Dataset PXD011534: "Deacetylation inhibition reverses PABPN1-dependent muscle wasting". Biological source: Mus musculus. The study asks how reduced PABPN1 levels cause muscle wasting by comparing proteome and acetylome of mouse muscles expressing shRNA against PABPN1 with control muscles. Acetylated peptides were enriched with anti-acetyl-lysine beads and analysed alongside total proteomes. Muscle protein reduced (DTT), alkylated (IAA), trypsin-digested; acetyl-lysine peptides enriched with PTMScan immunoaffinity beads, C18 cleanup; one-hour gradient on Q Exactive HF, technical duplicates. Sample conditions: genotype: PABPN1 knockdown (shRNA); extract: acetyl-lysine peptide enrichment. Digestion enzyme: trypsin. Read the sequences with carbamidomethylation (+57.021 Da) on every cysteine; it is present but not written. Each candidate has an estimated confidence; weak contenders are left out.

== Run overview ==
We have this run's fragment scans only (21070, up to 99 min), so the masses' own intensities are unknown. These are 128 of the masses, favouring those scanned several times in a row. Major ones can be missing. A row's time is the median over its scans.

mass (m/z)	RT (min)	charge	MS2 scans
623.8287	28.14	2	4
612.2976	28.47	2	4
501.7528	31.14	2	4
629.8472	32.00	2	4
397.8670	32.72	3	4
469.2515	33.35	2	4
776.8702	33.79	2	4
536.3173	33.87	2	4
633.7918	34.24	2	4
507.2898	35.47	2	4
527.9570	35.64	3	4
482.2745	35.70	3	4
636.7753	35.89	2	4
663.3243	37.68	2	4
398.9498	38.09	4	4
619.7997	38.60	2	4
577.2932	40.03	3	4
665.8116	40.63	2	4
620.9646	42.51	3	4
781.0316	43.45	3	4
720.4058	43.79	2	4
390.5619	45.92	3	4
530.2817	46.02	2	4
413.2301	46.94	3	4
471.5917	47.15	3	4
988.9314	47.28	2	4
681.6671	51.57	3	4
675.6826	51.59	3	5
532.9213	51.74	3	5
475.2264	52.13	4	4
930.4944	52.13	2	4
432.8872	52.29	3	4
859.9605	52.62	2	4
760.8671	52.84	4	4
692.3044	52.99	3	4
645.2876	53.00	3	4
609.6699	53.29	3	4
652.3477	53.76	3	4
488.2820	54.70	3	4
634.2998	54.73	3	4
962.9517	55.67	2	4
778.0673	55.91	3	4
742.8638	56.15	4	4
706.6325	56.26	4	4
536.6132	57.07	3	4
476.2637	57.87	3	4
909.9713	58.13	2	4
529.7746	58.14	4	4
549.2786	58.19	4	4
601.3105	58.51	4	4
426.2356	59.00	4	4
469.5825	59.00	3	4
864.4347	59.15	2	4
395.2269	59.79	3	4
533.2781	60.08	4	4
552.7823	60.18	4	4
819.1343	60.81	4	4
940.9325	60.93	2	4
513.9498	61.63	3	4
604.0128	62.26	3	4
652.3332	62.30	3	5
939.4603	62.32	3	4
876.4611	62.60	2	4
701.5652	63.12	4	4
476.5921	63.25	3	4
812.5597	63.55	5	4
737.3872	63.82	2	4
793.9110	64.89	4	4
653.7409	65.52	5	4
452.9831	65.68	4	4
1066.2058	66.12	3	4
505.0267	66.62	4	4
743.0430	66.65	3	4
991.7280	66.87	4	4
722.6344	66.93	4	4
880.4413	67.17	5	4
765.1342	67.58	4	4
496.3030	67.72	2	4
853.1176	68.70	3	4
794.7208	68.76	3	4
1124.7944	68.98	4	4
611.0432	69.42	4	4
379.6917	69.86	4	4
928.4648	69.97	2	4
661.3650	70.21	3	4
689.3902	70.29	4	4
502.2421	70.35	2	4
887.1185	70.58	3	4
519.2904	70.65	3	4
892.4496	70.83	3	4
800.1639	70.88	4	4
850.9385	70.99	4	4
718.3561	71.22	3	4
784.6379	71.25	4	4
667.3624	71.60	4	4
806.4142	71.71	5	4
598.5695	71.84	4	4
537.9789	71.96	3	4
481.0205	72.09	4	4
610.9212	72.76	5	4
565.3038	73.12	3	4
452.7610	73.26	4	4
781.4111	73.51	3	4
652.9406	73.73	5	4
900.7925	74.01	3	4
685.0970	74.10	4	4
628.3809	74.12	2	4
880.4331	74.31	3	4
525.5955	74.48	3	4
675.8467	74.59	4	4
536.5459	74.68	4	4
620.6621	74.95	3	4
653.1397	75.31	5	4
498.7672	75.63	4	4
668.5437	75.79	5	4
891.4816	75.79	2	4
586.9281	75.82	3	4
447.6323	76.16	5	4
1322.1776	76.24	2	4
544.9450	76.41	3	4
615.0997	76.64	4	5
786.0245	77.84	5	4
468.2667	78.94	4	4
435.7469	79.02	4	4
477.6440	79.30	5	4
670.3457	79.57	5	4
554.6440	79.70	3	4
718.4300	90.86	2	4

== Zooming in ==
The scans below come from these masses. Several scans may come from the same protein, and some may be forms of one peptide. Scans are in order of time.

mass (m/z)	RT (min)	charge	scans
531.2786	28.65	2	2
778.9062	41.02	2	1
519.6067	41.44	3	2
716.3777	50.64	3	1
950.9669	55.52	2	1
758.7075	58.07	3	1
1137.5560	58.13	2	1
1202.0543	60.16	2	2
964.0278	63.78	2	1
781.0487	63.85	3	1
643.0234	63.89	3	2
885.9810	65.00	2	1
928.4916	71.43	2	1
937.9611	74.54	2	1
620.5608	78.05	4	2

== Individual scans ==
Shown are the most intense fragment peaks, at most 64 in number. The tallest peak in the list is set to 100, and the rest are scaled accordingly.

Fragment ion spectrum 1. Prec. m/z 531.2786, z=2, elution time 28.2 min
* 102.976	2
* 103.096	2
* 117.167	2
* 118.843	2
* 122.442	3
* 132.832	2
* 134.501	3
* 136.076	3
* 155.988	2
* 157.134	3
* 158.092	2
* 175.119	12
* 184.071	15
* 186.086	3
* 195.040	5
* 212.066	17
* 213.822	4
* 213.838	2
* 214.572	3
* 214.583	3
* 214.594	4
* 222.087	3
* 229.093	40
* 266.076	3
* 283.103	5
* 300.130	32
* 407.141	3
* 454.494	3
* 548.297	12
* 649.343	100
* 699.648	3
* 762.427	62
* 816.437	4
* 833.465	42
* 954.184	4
Suggested sequence: NNAITMNKR, probability 0.99
Peak annotations:
y1-NH3: 158.092
y1: 175.119
internal-NA: 186.086
b2-NH3: 212.066
b2: 229.093
b3-NH3: 283.103
b3: 300.130
y4: 548.297
y5: 649.343
y6: 762.427
y7-NH3: 816.437
y7: 833.465

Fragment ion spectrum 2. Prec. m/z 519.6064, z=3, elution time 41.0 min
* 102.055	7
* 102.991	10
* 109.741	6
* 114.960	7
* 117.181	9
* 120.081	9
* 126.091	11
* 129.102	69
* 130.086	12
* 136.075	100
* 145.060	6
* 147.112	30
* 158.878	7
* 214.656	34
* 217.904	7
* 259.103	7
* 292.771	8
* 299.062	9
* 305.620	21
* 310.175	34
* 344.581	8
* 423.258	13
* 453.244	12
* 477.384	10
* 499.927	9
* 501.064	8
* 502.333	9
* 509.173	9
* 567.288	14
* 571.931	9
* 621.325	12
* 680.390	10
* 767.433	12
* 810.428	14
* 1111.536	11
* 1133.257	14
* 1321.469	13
Suggested sequence: QNK(+42.01)VNYSEKLYK at M+1, probability 0.70; alternatively QNKVNYSEK(+42.01)LYK at M+1, probability 0.10
Peak annotations (first sequence):
imm E: 102.055
imm K(ac)-NH3: 126.091
y1-H2O: 129.102
y1-NH3: 130.086
imm Y: 136.075
y1: 147.112
y2: 310.175
y3: 423.258
b9^2: 567.288
y5: 680.390
y6: 767.433

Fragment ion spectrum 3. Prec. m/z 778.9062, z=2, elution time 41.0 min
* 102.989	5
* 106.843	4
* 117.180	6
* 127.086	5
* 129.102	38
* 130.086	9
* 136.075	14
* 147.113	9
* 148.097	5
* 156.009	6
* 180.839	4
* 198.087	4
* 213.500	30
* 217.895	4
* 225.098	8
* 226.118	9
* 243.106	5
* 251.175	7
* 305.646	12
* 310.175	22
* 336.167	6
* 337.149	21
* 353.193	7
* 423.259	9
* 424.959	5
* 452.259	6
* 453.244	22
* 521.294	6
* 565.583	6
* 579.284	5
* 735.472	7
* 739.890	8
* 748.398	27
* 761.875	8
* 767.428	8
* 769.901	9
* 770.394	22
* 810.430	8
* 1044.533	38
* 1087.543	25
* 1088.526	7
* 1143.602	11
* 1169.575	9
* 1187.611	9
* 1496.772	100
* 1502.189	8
Suggested sequence: QNK(+42.01)VNYSEKLYK at M+1, probability 0.75; alternatively QNKVNYSEK(+42.01)LYK at M+1, probability 0.25
Peak annotations (first sequence):
y1-H2O: 129.102
y1-NH3: 130.086
imm Y: 136.075
y1: 147.113
b2-H2O: 225.098
b2: 243.106
y2: 310.175
y3: 423.259
y6: 767.428
precursor-NH3^2: 769.901
y8: 1044.533
y9: 1143.602

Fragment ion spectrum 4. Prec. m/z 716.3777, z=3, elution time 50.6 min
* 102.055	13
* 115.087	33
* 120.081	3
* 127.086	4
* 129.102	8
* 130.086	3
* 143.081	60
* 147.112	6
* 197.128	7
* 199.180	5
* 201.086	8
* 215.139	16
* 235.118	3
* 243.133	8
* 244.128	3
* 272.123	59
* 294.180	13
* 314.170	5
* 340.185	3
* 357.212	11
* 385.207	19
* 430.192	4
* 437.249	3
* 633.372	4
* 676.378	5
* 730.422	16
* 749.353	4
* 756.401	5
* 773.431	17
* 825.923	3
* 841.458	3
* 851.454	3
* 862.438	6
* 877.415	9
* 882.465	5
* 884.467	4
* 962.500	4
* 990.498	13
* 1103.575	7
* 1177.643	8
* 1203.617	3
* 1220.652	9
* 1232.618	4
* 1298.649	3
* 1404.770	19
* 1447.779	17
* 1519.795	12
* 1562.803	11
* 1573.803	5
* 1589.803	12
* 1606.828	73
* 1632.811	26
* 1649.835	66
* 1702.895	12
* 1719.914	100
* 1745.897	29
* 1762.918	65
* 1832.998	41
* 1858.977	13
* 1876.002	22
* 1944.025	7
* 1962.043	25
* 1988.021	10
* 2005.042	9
Suggested sequence: AAEILSDNIYRQPPNK(+43.01)FK, probability 0.85
Peak annotations:
imm E: 102.055
a2: 115.087
imm F: 120.081
y1-H2O: 129.102
y1-NH3: 130.086
b2: 143.081
y1: 147.112
internal-AE: 201.086
internal-EI-CO: 215.139
internal-EI: 243.133
a3: 244.128
b3: 272.123
y2: 294.180
internal-AEI: 314.170
a4: 357.212
b4: 385.207
internal-LSDN: 430.192
y5: 676.378
y6-NH3: 756.401
y6: 773.431
y7-NH3: 884.467
y9-NH3: 1203.617
y9: 1220.652
y11: 1447.779
y12: 1562.803
y13-NH3: 1632.811
y13: 1649.835
y14-NH3: 1745.897
y14: 1762.918
y15-NH3: 1858.977
y15: 1876.002
y16-NH3: 1988.021
y16: 2005.042

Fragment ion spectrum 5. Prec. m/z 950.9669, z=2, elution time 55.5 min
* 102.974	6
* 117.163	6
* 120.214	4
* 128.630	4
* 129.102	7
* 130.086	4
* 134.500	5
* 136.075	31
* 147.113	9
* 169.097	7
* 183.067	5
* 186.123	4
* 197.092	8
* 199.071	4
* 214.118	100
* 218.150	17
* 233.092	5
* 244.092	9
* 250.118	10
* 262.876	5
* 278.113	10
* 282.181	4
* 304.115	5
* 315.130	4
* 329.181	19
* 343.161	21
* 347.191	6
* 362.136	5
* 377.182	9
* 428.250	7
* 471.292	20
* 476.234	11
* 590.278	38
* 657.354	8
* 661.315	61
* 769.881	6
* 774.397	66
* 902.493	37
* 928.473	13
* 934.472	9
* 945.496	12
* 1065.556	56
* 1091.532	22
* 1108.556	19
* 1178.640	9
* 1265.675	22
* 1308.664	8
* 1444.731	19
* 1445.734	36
Suggested sequence: VNYSESLYK(+43.01)LANEEAK, probability 0.40
Peak annotations:
y1-H2O: 129.102
y1-NH3: 130.086
imm Y: 136.075
y1: 147.113
a2: 186.123
b2-NH3: 197.092
b2: 214.118
y2: 218.150
internal-NE: 244.092
internal-NY-CO: 250.118
internal-NY: 278.113
internal-SES: 304.115
internal-ANE: 315.130
y3-H2O: 329.181
y3: 347.191
b3: 377.182
y4: 476.234
y5: 590.278
y6: 661.315
y7: 774.397
y8-NH3: 928.473
y8: 945.496
y9-NH3: 1091.532
y9: 1108.556
y11: 1308.664

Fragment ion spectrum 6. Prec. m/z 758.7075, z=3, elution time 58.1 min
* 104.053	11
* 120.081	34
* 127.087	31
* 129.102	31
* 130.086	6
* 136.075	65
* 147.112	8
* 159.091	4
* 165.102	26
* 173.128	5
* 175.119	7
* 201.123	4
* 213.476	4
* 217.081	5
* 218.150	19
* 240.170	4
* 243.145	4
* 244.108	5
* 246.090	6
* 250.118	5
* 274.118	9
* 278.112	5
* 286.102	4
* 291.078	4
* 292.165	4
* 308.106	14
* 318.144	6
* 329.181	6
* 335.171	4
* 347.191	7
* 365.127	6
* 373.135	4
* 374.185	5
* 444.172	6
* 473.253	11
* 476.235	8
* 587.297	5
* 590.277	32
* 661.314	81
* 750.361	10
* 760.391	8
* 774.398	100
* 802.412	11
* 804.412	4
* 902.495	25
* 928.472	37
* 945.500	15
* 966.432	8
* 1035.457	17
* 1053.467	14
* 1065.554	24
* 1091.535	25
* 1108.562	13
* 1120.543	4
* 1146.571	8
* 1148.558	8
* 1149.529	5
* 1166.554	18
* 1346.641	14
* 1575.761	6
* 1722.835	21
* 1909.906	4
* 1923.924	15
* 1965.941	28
Suggested sequence: MNKVNYSESLYK(+42.01)LANEEAK at M+1, probability 0.99
Peak annotations:
imm M: 104.053
y1-H2O: 129.102
y1-NH3: 130.086
imm Y: 136.075
y1: 147.112
y2-NH3: 201.123
internal-SE: 217.081
y2: 218.150
internal-NK: 243.145
b2: 246.090
internal-NY-CO: 250.118
internal-NY: 278.112
y3-H2O: 329.181
y3: 347.191
internal-NEE: 373.135
b3: 374.185
internal-ANEE: 444.172
b4: 473.253
y4: 476.235
b5: 587.297
y5: 590.277
y6: 661.314
b6: 750.361
y7: 774.398
b8: 966.432
b9-H2O: 1035.457
b9: 1053.467
b10-NH3: 1149.529
b10: 1166.554
b16-NH3: 1909.906

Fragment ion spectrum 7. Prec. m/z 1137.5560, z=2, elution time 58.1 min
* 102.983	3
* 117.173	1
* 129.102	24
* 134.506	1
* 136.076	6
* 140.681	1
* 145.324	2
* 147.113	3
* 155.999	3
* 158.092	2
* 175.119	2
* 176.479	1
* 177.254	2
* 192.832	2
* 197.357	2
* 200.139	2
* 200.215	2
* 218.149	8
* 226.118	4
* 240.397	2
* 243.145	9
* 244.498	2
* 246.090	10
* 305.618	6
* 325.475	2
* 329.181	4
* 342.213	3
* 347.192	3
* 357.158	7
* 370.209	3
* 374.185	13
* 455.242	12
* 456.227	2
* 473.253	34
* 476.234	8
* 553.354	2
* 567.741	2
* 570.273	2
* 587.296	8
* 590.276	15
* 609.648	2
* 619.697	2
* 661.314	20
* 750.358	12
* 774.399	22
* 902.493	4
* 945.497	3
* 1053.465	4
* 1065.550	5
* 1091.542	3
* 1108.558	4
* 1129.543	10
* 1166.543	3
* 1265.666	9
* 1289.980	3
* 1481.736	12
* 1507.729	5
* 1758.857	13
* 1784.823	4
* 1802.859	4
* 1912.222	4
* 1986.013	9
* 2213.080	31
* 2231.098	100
Suggested sequence: MNKVNYSESLYK(+42.01)LANEEAK at M+1, probability 0.99
Peak annotations:
y1-H2O: 129.102
imm Y: 136.076
y1: 147.113
y2-H2O: 200.139
y2: 218.149
internal-NK: 243.145
b2: 246.090
y3-H2O: 329.181
internal-NKV: 342.213
y3: 347.192
b3-NH3: 357.158
b3: 374.185
b4-H2O: 455.242
b4-NH3: 456.227
b4: 473.253
y4: 476.234
b5-NH3: 570.273
b5: 587.296
y5: 590.276
y6: 661.314
b6: 750.358
y7: 774.399
b9: 1053.465
b10: 1166.543

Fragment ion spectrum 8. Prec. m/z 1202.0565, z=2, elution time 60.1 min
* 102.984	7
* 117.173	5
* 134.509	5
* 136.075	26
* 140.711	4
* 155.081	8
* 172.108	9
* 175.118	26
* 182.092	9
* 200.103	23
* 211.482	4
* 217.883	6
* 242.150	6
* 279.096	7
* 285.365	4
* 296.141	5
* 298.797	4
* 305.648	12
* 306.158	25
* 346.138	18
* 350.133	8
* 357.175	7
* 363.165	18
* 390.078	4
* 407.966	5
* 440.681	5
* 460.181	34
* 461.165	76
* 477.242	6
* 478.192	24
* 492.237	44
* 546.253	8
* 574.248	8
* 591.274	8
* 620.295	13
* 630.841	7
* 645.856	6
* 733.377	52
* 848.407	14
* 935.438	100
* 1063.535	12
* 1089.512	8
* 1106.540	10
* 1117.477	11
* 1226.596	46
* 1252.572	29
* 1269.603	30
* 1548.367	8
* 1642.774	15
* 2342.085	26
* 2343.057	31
Suggested sequence: QAYDLQSDNVYK(+42.01)SDLQWMR at M+1, probability 0.95
Peak annotations:
imm Y: 136.075
a2: 172.108
y1: 175.118
b2-H2O: 182.092
b2: 200.103
internal-LQ: 242.150
internal-YD: 279.096
y2: 306.158
b3-NH3: 346.138
internal-AYD: 350.133
internal-DLQ: 357.175
b3: 363.165
b4-H2O: 460.181
b4-NH3: 461.165
b4: 478.192
y3: 492.237
b5-NH3: 574.248
b5: 591.274
y4: 620.295
y5: 733.377
y6: 848.407
y7: 935.438
b10-NH3: 1117.477

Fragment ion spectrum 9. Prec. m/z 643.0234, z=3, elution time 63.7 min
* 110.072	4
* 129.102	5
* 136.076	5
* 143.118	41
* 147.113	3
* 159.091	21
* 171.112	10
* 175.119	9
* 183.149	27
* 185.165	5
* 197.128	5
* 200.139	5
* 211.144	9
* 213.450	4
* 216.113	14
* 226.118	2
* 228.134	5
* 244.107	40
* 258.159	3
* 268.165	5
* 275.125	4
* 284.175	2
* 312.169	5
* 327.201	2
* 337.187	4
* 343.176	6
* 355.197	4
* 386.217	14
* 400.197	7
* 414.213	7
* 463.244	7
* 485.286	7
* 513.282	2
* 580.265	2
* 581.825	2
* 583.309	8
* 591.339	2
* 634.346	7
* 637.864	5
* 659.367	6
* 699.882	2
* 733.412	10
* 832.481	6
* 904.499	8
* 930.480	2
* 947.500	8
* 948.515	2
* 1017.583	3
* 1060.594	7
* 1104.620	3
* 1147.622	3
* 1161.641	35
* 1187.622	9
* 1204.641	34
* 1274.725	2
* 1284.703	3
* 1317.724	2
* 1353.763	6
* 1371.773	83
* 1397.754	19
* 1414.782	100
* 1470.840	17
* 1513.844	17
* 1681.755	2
Suggested sequence: GIGWVPIGSLDVVK(+43.01)CKR, probability 0.85
Peak annotations:
a2: 143.118
imm W: 159.091
b2: 171.112
y1: 175.119
internal-PI-CO: 183.149
internal-VP: 197.128
a3: 200.139
internal-PI: 211.144
internal-GW-CO: 216.113
b3: 228.134
internal-GW: 244.107
internal-PIG: 268.165
internal-GWV: 343.176
internal-PIGS: 355.197
a4: 386.217
b4: 414.213
y3: 463.244
a5: 485.286
b5: 513.282
internal-PIGSLD: 583.309
y4: 634.346
y11^2: 659.367
y5: 733.412
y6: 832.481
y7-NH3: 930.480
y7: 947.500
y8: 1060.594
y9: 1147.622
y10-NH3: 1187.622
y10: 1204.641
y11: 1317.724
y12-NH3: 1397.754
y12: 1414.782
y13: 1513.844

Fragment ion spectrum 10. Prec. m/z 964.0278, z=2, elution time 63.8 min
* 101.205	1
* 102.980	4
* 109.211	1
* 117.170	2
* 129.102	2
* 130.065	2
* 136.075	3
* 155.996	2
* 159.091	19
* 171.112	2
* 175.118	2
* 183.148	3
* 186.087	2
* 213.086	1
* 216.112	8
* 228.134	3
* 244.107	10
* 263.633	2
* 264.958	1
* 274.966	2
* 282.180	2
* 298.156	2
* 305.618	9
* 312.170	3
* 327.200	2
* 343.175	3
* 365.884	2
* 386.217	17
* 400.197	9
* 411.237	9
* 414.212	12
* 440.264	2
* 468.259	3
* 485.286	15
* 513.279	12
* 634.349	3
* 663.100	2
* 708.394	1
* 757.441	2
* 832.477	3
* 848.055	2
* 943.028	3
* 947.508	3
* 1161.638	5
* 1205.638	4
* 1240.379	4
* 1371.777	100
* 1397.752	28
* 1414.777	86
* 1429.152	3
Suggested sequence: GIGWVPIGSLDVVK(+43.01)CKR, probability 0.45; alternatively GIGWVPIGSLDVVKCK(+43.01)R, probability 0.40
Peak annotations (first sequence):
imm W: 159.091
b2: 171.112
y1: 175.118
internal-GW-CO: 216.112
b3: 228.134
internal-GW: 244.107
internal-GWV: 343.175
a4: 386.217
b4: 414.212
a5: 485.286
b5: 513.279
y4: 634.349
y6: 832.477
y7: 947.508
y12-NH3: 1397.752
y12: 1414.777

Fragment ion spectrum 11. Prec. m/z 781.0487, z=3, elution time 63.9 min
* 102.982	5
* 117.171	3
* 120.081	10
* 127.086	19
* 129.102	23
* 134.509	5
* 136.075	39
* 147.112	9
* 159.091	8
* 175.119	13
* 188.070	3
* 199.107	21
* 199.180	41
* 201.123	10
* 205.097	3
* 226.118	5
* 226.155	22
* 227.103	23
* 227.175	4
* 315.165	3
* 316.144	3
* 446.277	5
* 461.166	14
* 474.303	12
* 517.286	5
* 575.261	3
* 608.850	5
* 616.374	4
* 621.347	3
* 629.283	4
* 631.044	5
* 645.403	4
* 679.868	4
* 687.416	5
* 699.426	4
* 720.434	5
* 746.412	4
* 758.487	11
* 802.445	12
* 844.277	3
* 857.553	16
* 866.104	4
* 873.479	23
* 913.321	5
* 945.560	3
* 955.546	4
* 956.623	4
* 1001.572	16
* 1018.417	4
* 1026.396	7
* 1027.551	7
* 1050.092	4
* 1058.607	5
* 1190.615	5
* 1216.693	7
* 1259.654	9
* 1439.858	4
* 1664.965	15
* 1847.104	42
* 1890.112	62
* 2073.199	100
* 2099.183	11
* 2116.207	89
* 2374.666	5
Suggested sequence: QAYDLQSDN(+0.98)VYK(+42.01)ADLQWLK, probability 0.50; alternatively QAYDLQ(+0.98)SDNVYK(+42.01)ADLQWLK, probability 0.10; alternatively Q(+0.98)AYDLQSDNVYK(+42.01)ADLQWLK, probability 0.10
Peak annotations (first sequence):
y1-H2O: 129.102
imm Y: 136.075
y1: 147.112
imm W: 159.091
y3: 446.277
b4-NH3: 461.166
y5: 687.416
y6: 802.445
y7: 873.479
b9-H2O: 1018.417

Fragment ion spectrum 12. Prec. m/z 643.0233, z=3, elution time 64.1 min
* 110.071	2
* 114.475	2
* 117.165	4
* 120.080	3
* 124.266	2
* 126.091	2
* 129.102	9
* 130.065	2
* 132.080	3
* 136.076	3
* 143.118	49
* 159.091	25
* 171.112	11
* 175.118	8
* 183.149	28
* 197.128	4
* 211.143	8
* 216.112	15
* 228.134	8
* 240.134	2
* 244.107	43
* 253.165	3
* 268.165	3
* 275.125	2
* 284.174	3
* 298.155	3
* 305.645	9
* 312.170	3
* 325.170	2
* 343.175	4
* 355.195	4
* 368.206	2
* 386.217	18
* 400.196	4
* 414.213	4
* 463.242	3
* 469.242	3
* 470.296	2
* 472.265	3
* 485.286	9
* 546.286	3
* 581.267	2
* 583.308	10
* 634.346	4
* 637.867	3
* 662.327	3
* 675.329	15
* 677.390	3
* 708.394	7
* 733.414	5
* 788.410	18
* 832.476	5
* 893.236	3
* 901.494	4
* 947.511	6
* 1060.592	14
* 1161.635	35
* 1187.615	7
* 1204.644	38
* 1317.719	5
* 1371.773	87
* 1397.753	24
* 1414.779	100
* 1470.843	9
The same precursor as scan 9 and at about the same time. The peaks in common include scan 9's y4, y5, y6, y7, y8, y10, y11 and y12.
Suggested sequence: GIGWVPIGSLDVVK(+43.01)CKR, probability 0.85; alternatively GIGWVPIGSLDVVKCK(+43.01)R, probability 0.05
Peak annotations (first sequence):
a2: 143.118
imm W: 159.091
b2: 171.112
y1: 175.118
internal-PI-CO: 183.149
internal-VP: 197.128
internal-PI: 211.143
internal-GW-CO: 216.112
b3: 228.134
internal-GW: 244.107
internal-PIG: 268.165
internal-GWV: 343.175
internal-PIGS: 355.195
a4: 386.217
b4: 414.213
y3: 463.242
internal-PIGSLD: 583.308
y4: 634.346
y5: 733.414
y6: 832.476
y7: 947.511
y8: 1060.592
y10-NH3: 1187.615
y10: 1204.644
y11: 1317.719
y12-NH3: 1397.753
y12: 1414.779

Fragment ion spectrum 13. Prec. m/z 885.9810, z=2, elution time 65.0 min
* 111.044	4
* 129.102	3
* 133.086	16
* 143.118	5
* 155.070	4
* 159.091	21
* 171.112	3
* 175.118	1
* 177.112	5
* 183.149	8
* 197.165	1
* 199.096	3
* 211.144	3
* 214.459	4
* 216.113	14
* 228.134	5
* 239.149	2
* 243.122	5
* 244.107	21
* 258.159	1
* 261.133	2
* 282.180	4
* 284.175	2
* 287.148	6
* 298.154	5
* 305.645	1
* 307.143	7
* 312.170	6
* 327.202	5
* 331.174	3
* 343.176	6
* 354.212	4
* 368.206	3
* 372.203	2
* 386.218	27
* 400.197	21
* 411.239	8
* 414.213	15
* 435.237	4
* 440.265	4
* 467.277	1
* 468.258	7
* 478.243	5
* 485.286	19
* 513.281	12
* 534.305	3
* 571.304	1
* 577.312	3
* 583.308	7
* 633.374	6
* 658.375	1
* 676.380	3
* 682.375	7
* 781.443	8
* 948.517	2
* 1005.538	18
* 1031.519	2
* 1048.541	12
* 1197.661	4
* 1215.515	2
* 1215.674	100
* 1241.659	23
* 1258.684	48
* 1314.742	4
Against scan 12, the neutral mass is about 156.10 Da lighter. The peaks in common include scan 12's b2, b3 and b4. Shifted by that mass: scan 12's y3 to 307.143 (y2 here), y4 to 478.243 (y3 here), y5 to 577.312 (y4 here), y6 to 676.380 (y5 here), y10 to 1048.541 (y9 here).
Suggested sequence: GIGWVPIGSLDVVK(+43.01)CK, probability 0.65
Peak annotations:
y1-H2O: 129.102
a2: 143.118
imm W: 159.091
b2: 171.112
b3: 228.134
y2: 307.143
internal-GWV: 343.176
a4: 386.218
b4: 414.213
y3: 478.243
a5: 485.286
b5: 513.281
y4: 577.312
internal-PIGSLD: 583.308
y5: 676.380
y9-NH3: 1031.519
y9: 1048.541
y11-NH3: 1241.659
y11: 1258.684

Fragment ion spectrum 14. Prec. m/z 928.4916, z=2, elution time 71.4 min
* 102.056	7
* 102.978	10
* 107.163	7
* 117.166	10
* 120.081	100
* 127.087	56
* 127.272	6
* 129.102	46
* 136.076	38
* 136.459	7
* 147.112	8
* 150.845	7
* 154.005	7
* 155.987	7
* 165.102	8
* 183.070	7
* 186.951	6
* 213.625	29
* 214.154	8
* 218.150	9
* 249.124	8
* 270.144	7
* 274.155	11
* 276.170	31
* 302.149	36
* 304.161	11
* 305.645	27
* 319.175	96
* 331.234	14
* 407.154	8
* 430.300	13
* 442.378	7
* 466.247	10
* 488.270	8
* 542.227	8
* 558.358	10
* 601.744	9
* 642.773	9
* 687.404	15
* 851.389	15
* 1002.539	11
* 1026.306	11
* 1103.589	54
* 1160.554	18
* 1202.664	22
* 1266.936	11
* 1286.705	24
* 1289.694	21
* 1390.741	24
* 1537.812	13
Suggested sequence: FK(+42.01)FTSVTDSLEQVLAK at M+1, probability 0.99
Peak annotations:
imm E: 102.056
imm F: 120.081
y1-H2O: 129.102
y1: 147.112
y2: 218.150
y3: 331.234
y4: 430.300
y5: 558.358
y6: 687.404
y9: 1002.539
y10: 1103.589
y11: 1202.664
y12: 1289.694
y13: 1390.741
y14: 1537.812

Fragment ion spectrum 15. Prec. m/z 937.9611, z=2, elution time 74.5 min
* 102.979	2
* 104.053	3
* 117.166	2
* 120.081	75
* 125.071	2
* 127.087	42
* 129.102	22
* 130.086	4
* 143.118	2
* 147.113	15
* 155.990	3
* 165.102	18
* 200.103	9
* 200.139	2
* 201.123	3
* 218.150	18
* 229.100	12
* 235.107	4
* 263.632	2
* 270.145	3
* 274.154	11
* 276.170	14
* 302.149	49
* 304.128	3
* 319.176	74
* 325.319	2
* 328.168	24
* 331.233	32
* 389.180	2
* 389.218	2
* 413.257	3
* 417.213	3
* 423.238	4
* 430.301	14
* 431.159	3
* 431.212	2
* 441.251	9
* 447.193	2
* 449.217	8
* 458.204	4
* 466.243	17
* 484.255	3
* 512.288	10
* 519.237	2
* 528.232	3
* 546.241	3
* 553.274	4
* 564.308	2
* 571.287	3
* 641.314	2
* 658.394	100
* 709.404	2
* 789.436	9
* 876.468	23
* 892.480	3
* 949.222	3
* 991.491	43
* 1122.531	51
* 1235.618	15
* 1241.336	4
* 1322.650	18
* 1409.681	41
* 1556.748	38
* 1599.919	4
Suggested sequence: FK(+43.01)FSSLMDSMPMVLAK, probability 0.90
Peak annotations:
imm M: 104.053
imm F: 120.081
y1-H2O: 129.102
y1-NH3: 130.086
y1: 147.113
y2-H2O: 200.139
y2-NH3: 201.123
y2: 218.150
internal-MP: 229.100
internal-FS: 235.107
b2-NH3: 302.149
b2: 319.176
internal-PMV: 328.168
y3: 331.233
y4: 430.301
internal-DSMP: 431.159
internal-PMVL: 441.251
internal-SLMD: 447.193
b3-NH3: 449.217
b3: 466.243
internal-PMVLA: 512.288
b4: 553.274
y6: 658.394
y7: 789.436
y8: 876.468
y9: 991.491
y10: 1122.531
y11: 1235.618
y12: 1322.650
y13: 1409.681
y14: 1556.748

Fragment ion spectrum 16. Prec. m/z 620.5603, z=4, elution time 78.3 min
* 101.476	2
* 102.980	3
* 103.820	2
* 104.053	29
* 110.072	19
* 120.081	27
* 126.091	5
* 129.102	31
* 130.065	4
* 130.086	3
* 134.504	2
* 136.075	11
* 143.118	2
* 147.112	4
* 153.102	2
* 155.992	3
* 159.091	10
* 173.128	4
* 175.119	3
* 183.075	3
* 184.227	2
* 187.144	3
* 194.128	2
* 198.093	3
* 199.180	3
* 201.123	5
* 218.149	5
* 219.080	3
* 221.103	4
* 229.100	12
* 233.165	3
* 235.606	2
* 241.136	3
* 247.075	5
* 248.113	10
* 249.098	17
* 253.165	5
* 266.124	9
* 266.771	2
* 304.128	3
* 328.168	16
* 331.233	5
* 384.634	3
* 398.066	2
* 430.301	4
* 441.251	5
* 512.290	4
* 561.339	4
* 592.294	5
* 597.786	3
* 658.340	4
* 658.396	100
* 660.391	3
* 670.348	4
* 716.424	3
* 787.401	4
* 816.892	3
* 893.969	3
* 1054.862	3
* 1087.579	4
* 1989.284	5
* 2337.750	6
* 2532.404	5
Suggested sequence: QHPNKFK(+42.01)FSSLMDSMPMVLAK at M+1, probability 0.45; alternatively QHPNK(+42.01)FKFSSLMDSMPMVLAK at M+1, probability 0.30; alternatively QHPN(+0.98)K(+42.01)FKFSSLMDSMPMVLAK, probability 0.15
Peak annotations (first sequence):
imm M: 104.053
imm H: 110.072
imm F: 120.081
imm K(ac)-NH3: 126.091
y1-H2O: 129.102
y1-NH3: 130.086
imm K(ac): 143.118
y1: 147.112
y2-NH3: 201.123
y2: 218.149
internal-SM: 219.080
internal-MP: 229.100
internal-MD: 247.075
b2-H2O: 248.113
b2-NH3: 249.098
b2: 266.124
internal-PMV: 328.168
y3: 331.233
y4: 430.301
internal-PMVL: 441.251
internal-PMVLA: 512.290
y5: 561.339
y6: 658.396
b11-NH3^2: 670.348

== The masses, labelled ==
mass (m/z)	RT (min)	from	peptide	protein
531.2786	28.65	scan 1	NNAITMNKR	Neb
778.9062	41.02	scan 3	QNK(+42.01)VNYSEKLYK at M+1 (site uncertain)	Neb
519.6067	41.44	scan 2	QNK(+42.01)VNYSEKLYK at M+1 (uncertain)	Neb, if the peptide is right
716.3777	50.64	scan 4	AAEILSDNIYRQPPNK(+43.01)FK	Neb
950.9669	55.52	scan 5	VNYSESLYK(+43.01)LANEEAK (only a guess)	Neb, if the peptide is right
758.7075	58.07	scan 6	MNKVNYSESLYK(+42.01)LANEEAK at M+1	Neb
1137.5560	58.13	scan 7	MNKVNYSESLYK(+42.01)LANEEAK at M+1	Neb
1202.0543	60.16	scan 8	QAYDLQSDNVYK(+42.01)SDLQWMR at M+1	Neb
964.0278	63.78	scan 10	GIGWVPIGSLDVVK(+43.01)CKR (site uncertain)	Neb
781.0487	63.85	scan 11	QAYDLQSDN(+0.98)VYK(+42.01)ADLQWLK (uncertain)	Neb, if the peptide is right
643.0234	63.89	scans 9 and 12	GIGWVPIGSLDVVK(+43.01)CKR	Neb
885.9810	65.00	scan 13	GIGWVPIGSLDVVK(+43.01)CK (uncertain)	Neb, if the peptide is right
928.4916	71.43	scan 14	FK(+42.01)FTSVTDSLEQVLAK at M+1	Neb
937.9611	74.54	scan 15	FK(+43.01)FSSLMDSMPMVLAK	Neb
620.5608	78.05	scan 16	QHPNKFK(+42.01)FSSLMDSMPMVLAK at M+1 (modification uncertain)	Neb

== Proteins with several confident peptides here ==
- Scans 1, 3, 4, 6, 7, 8, 9, 10, 12, 14, 15 and 16: 9 peptides of Nebulin (Neb, A0A571BF58). These scans cover residues 2687-2707, 2743-2754, 2935-2959, 2986-3004 and 3126-3179 of its 7523 residues. Scans 2, 5, 11 and 13 may belong here too.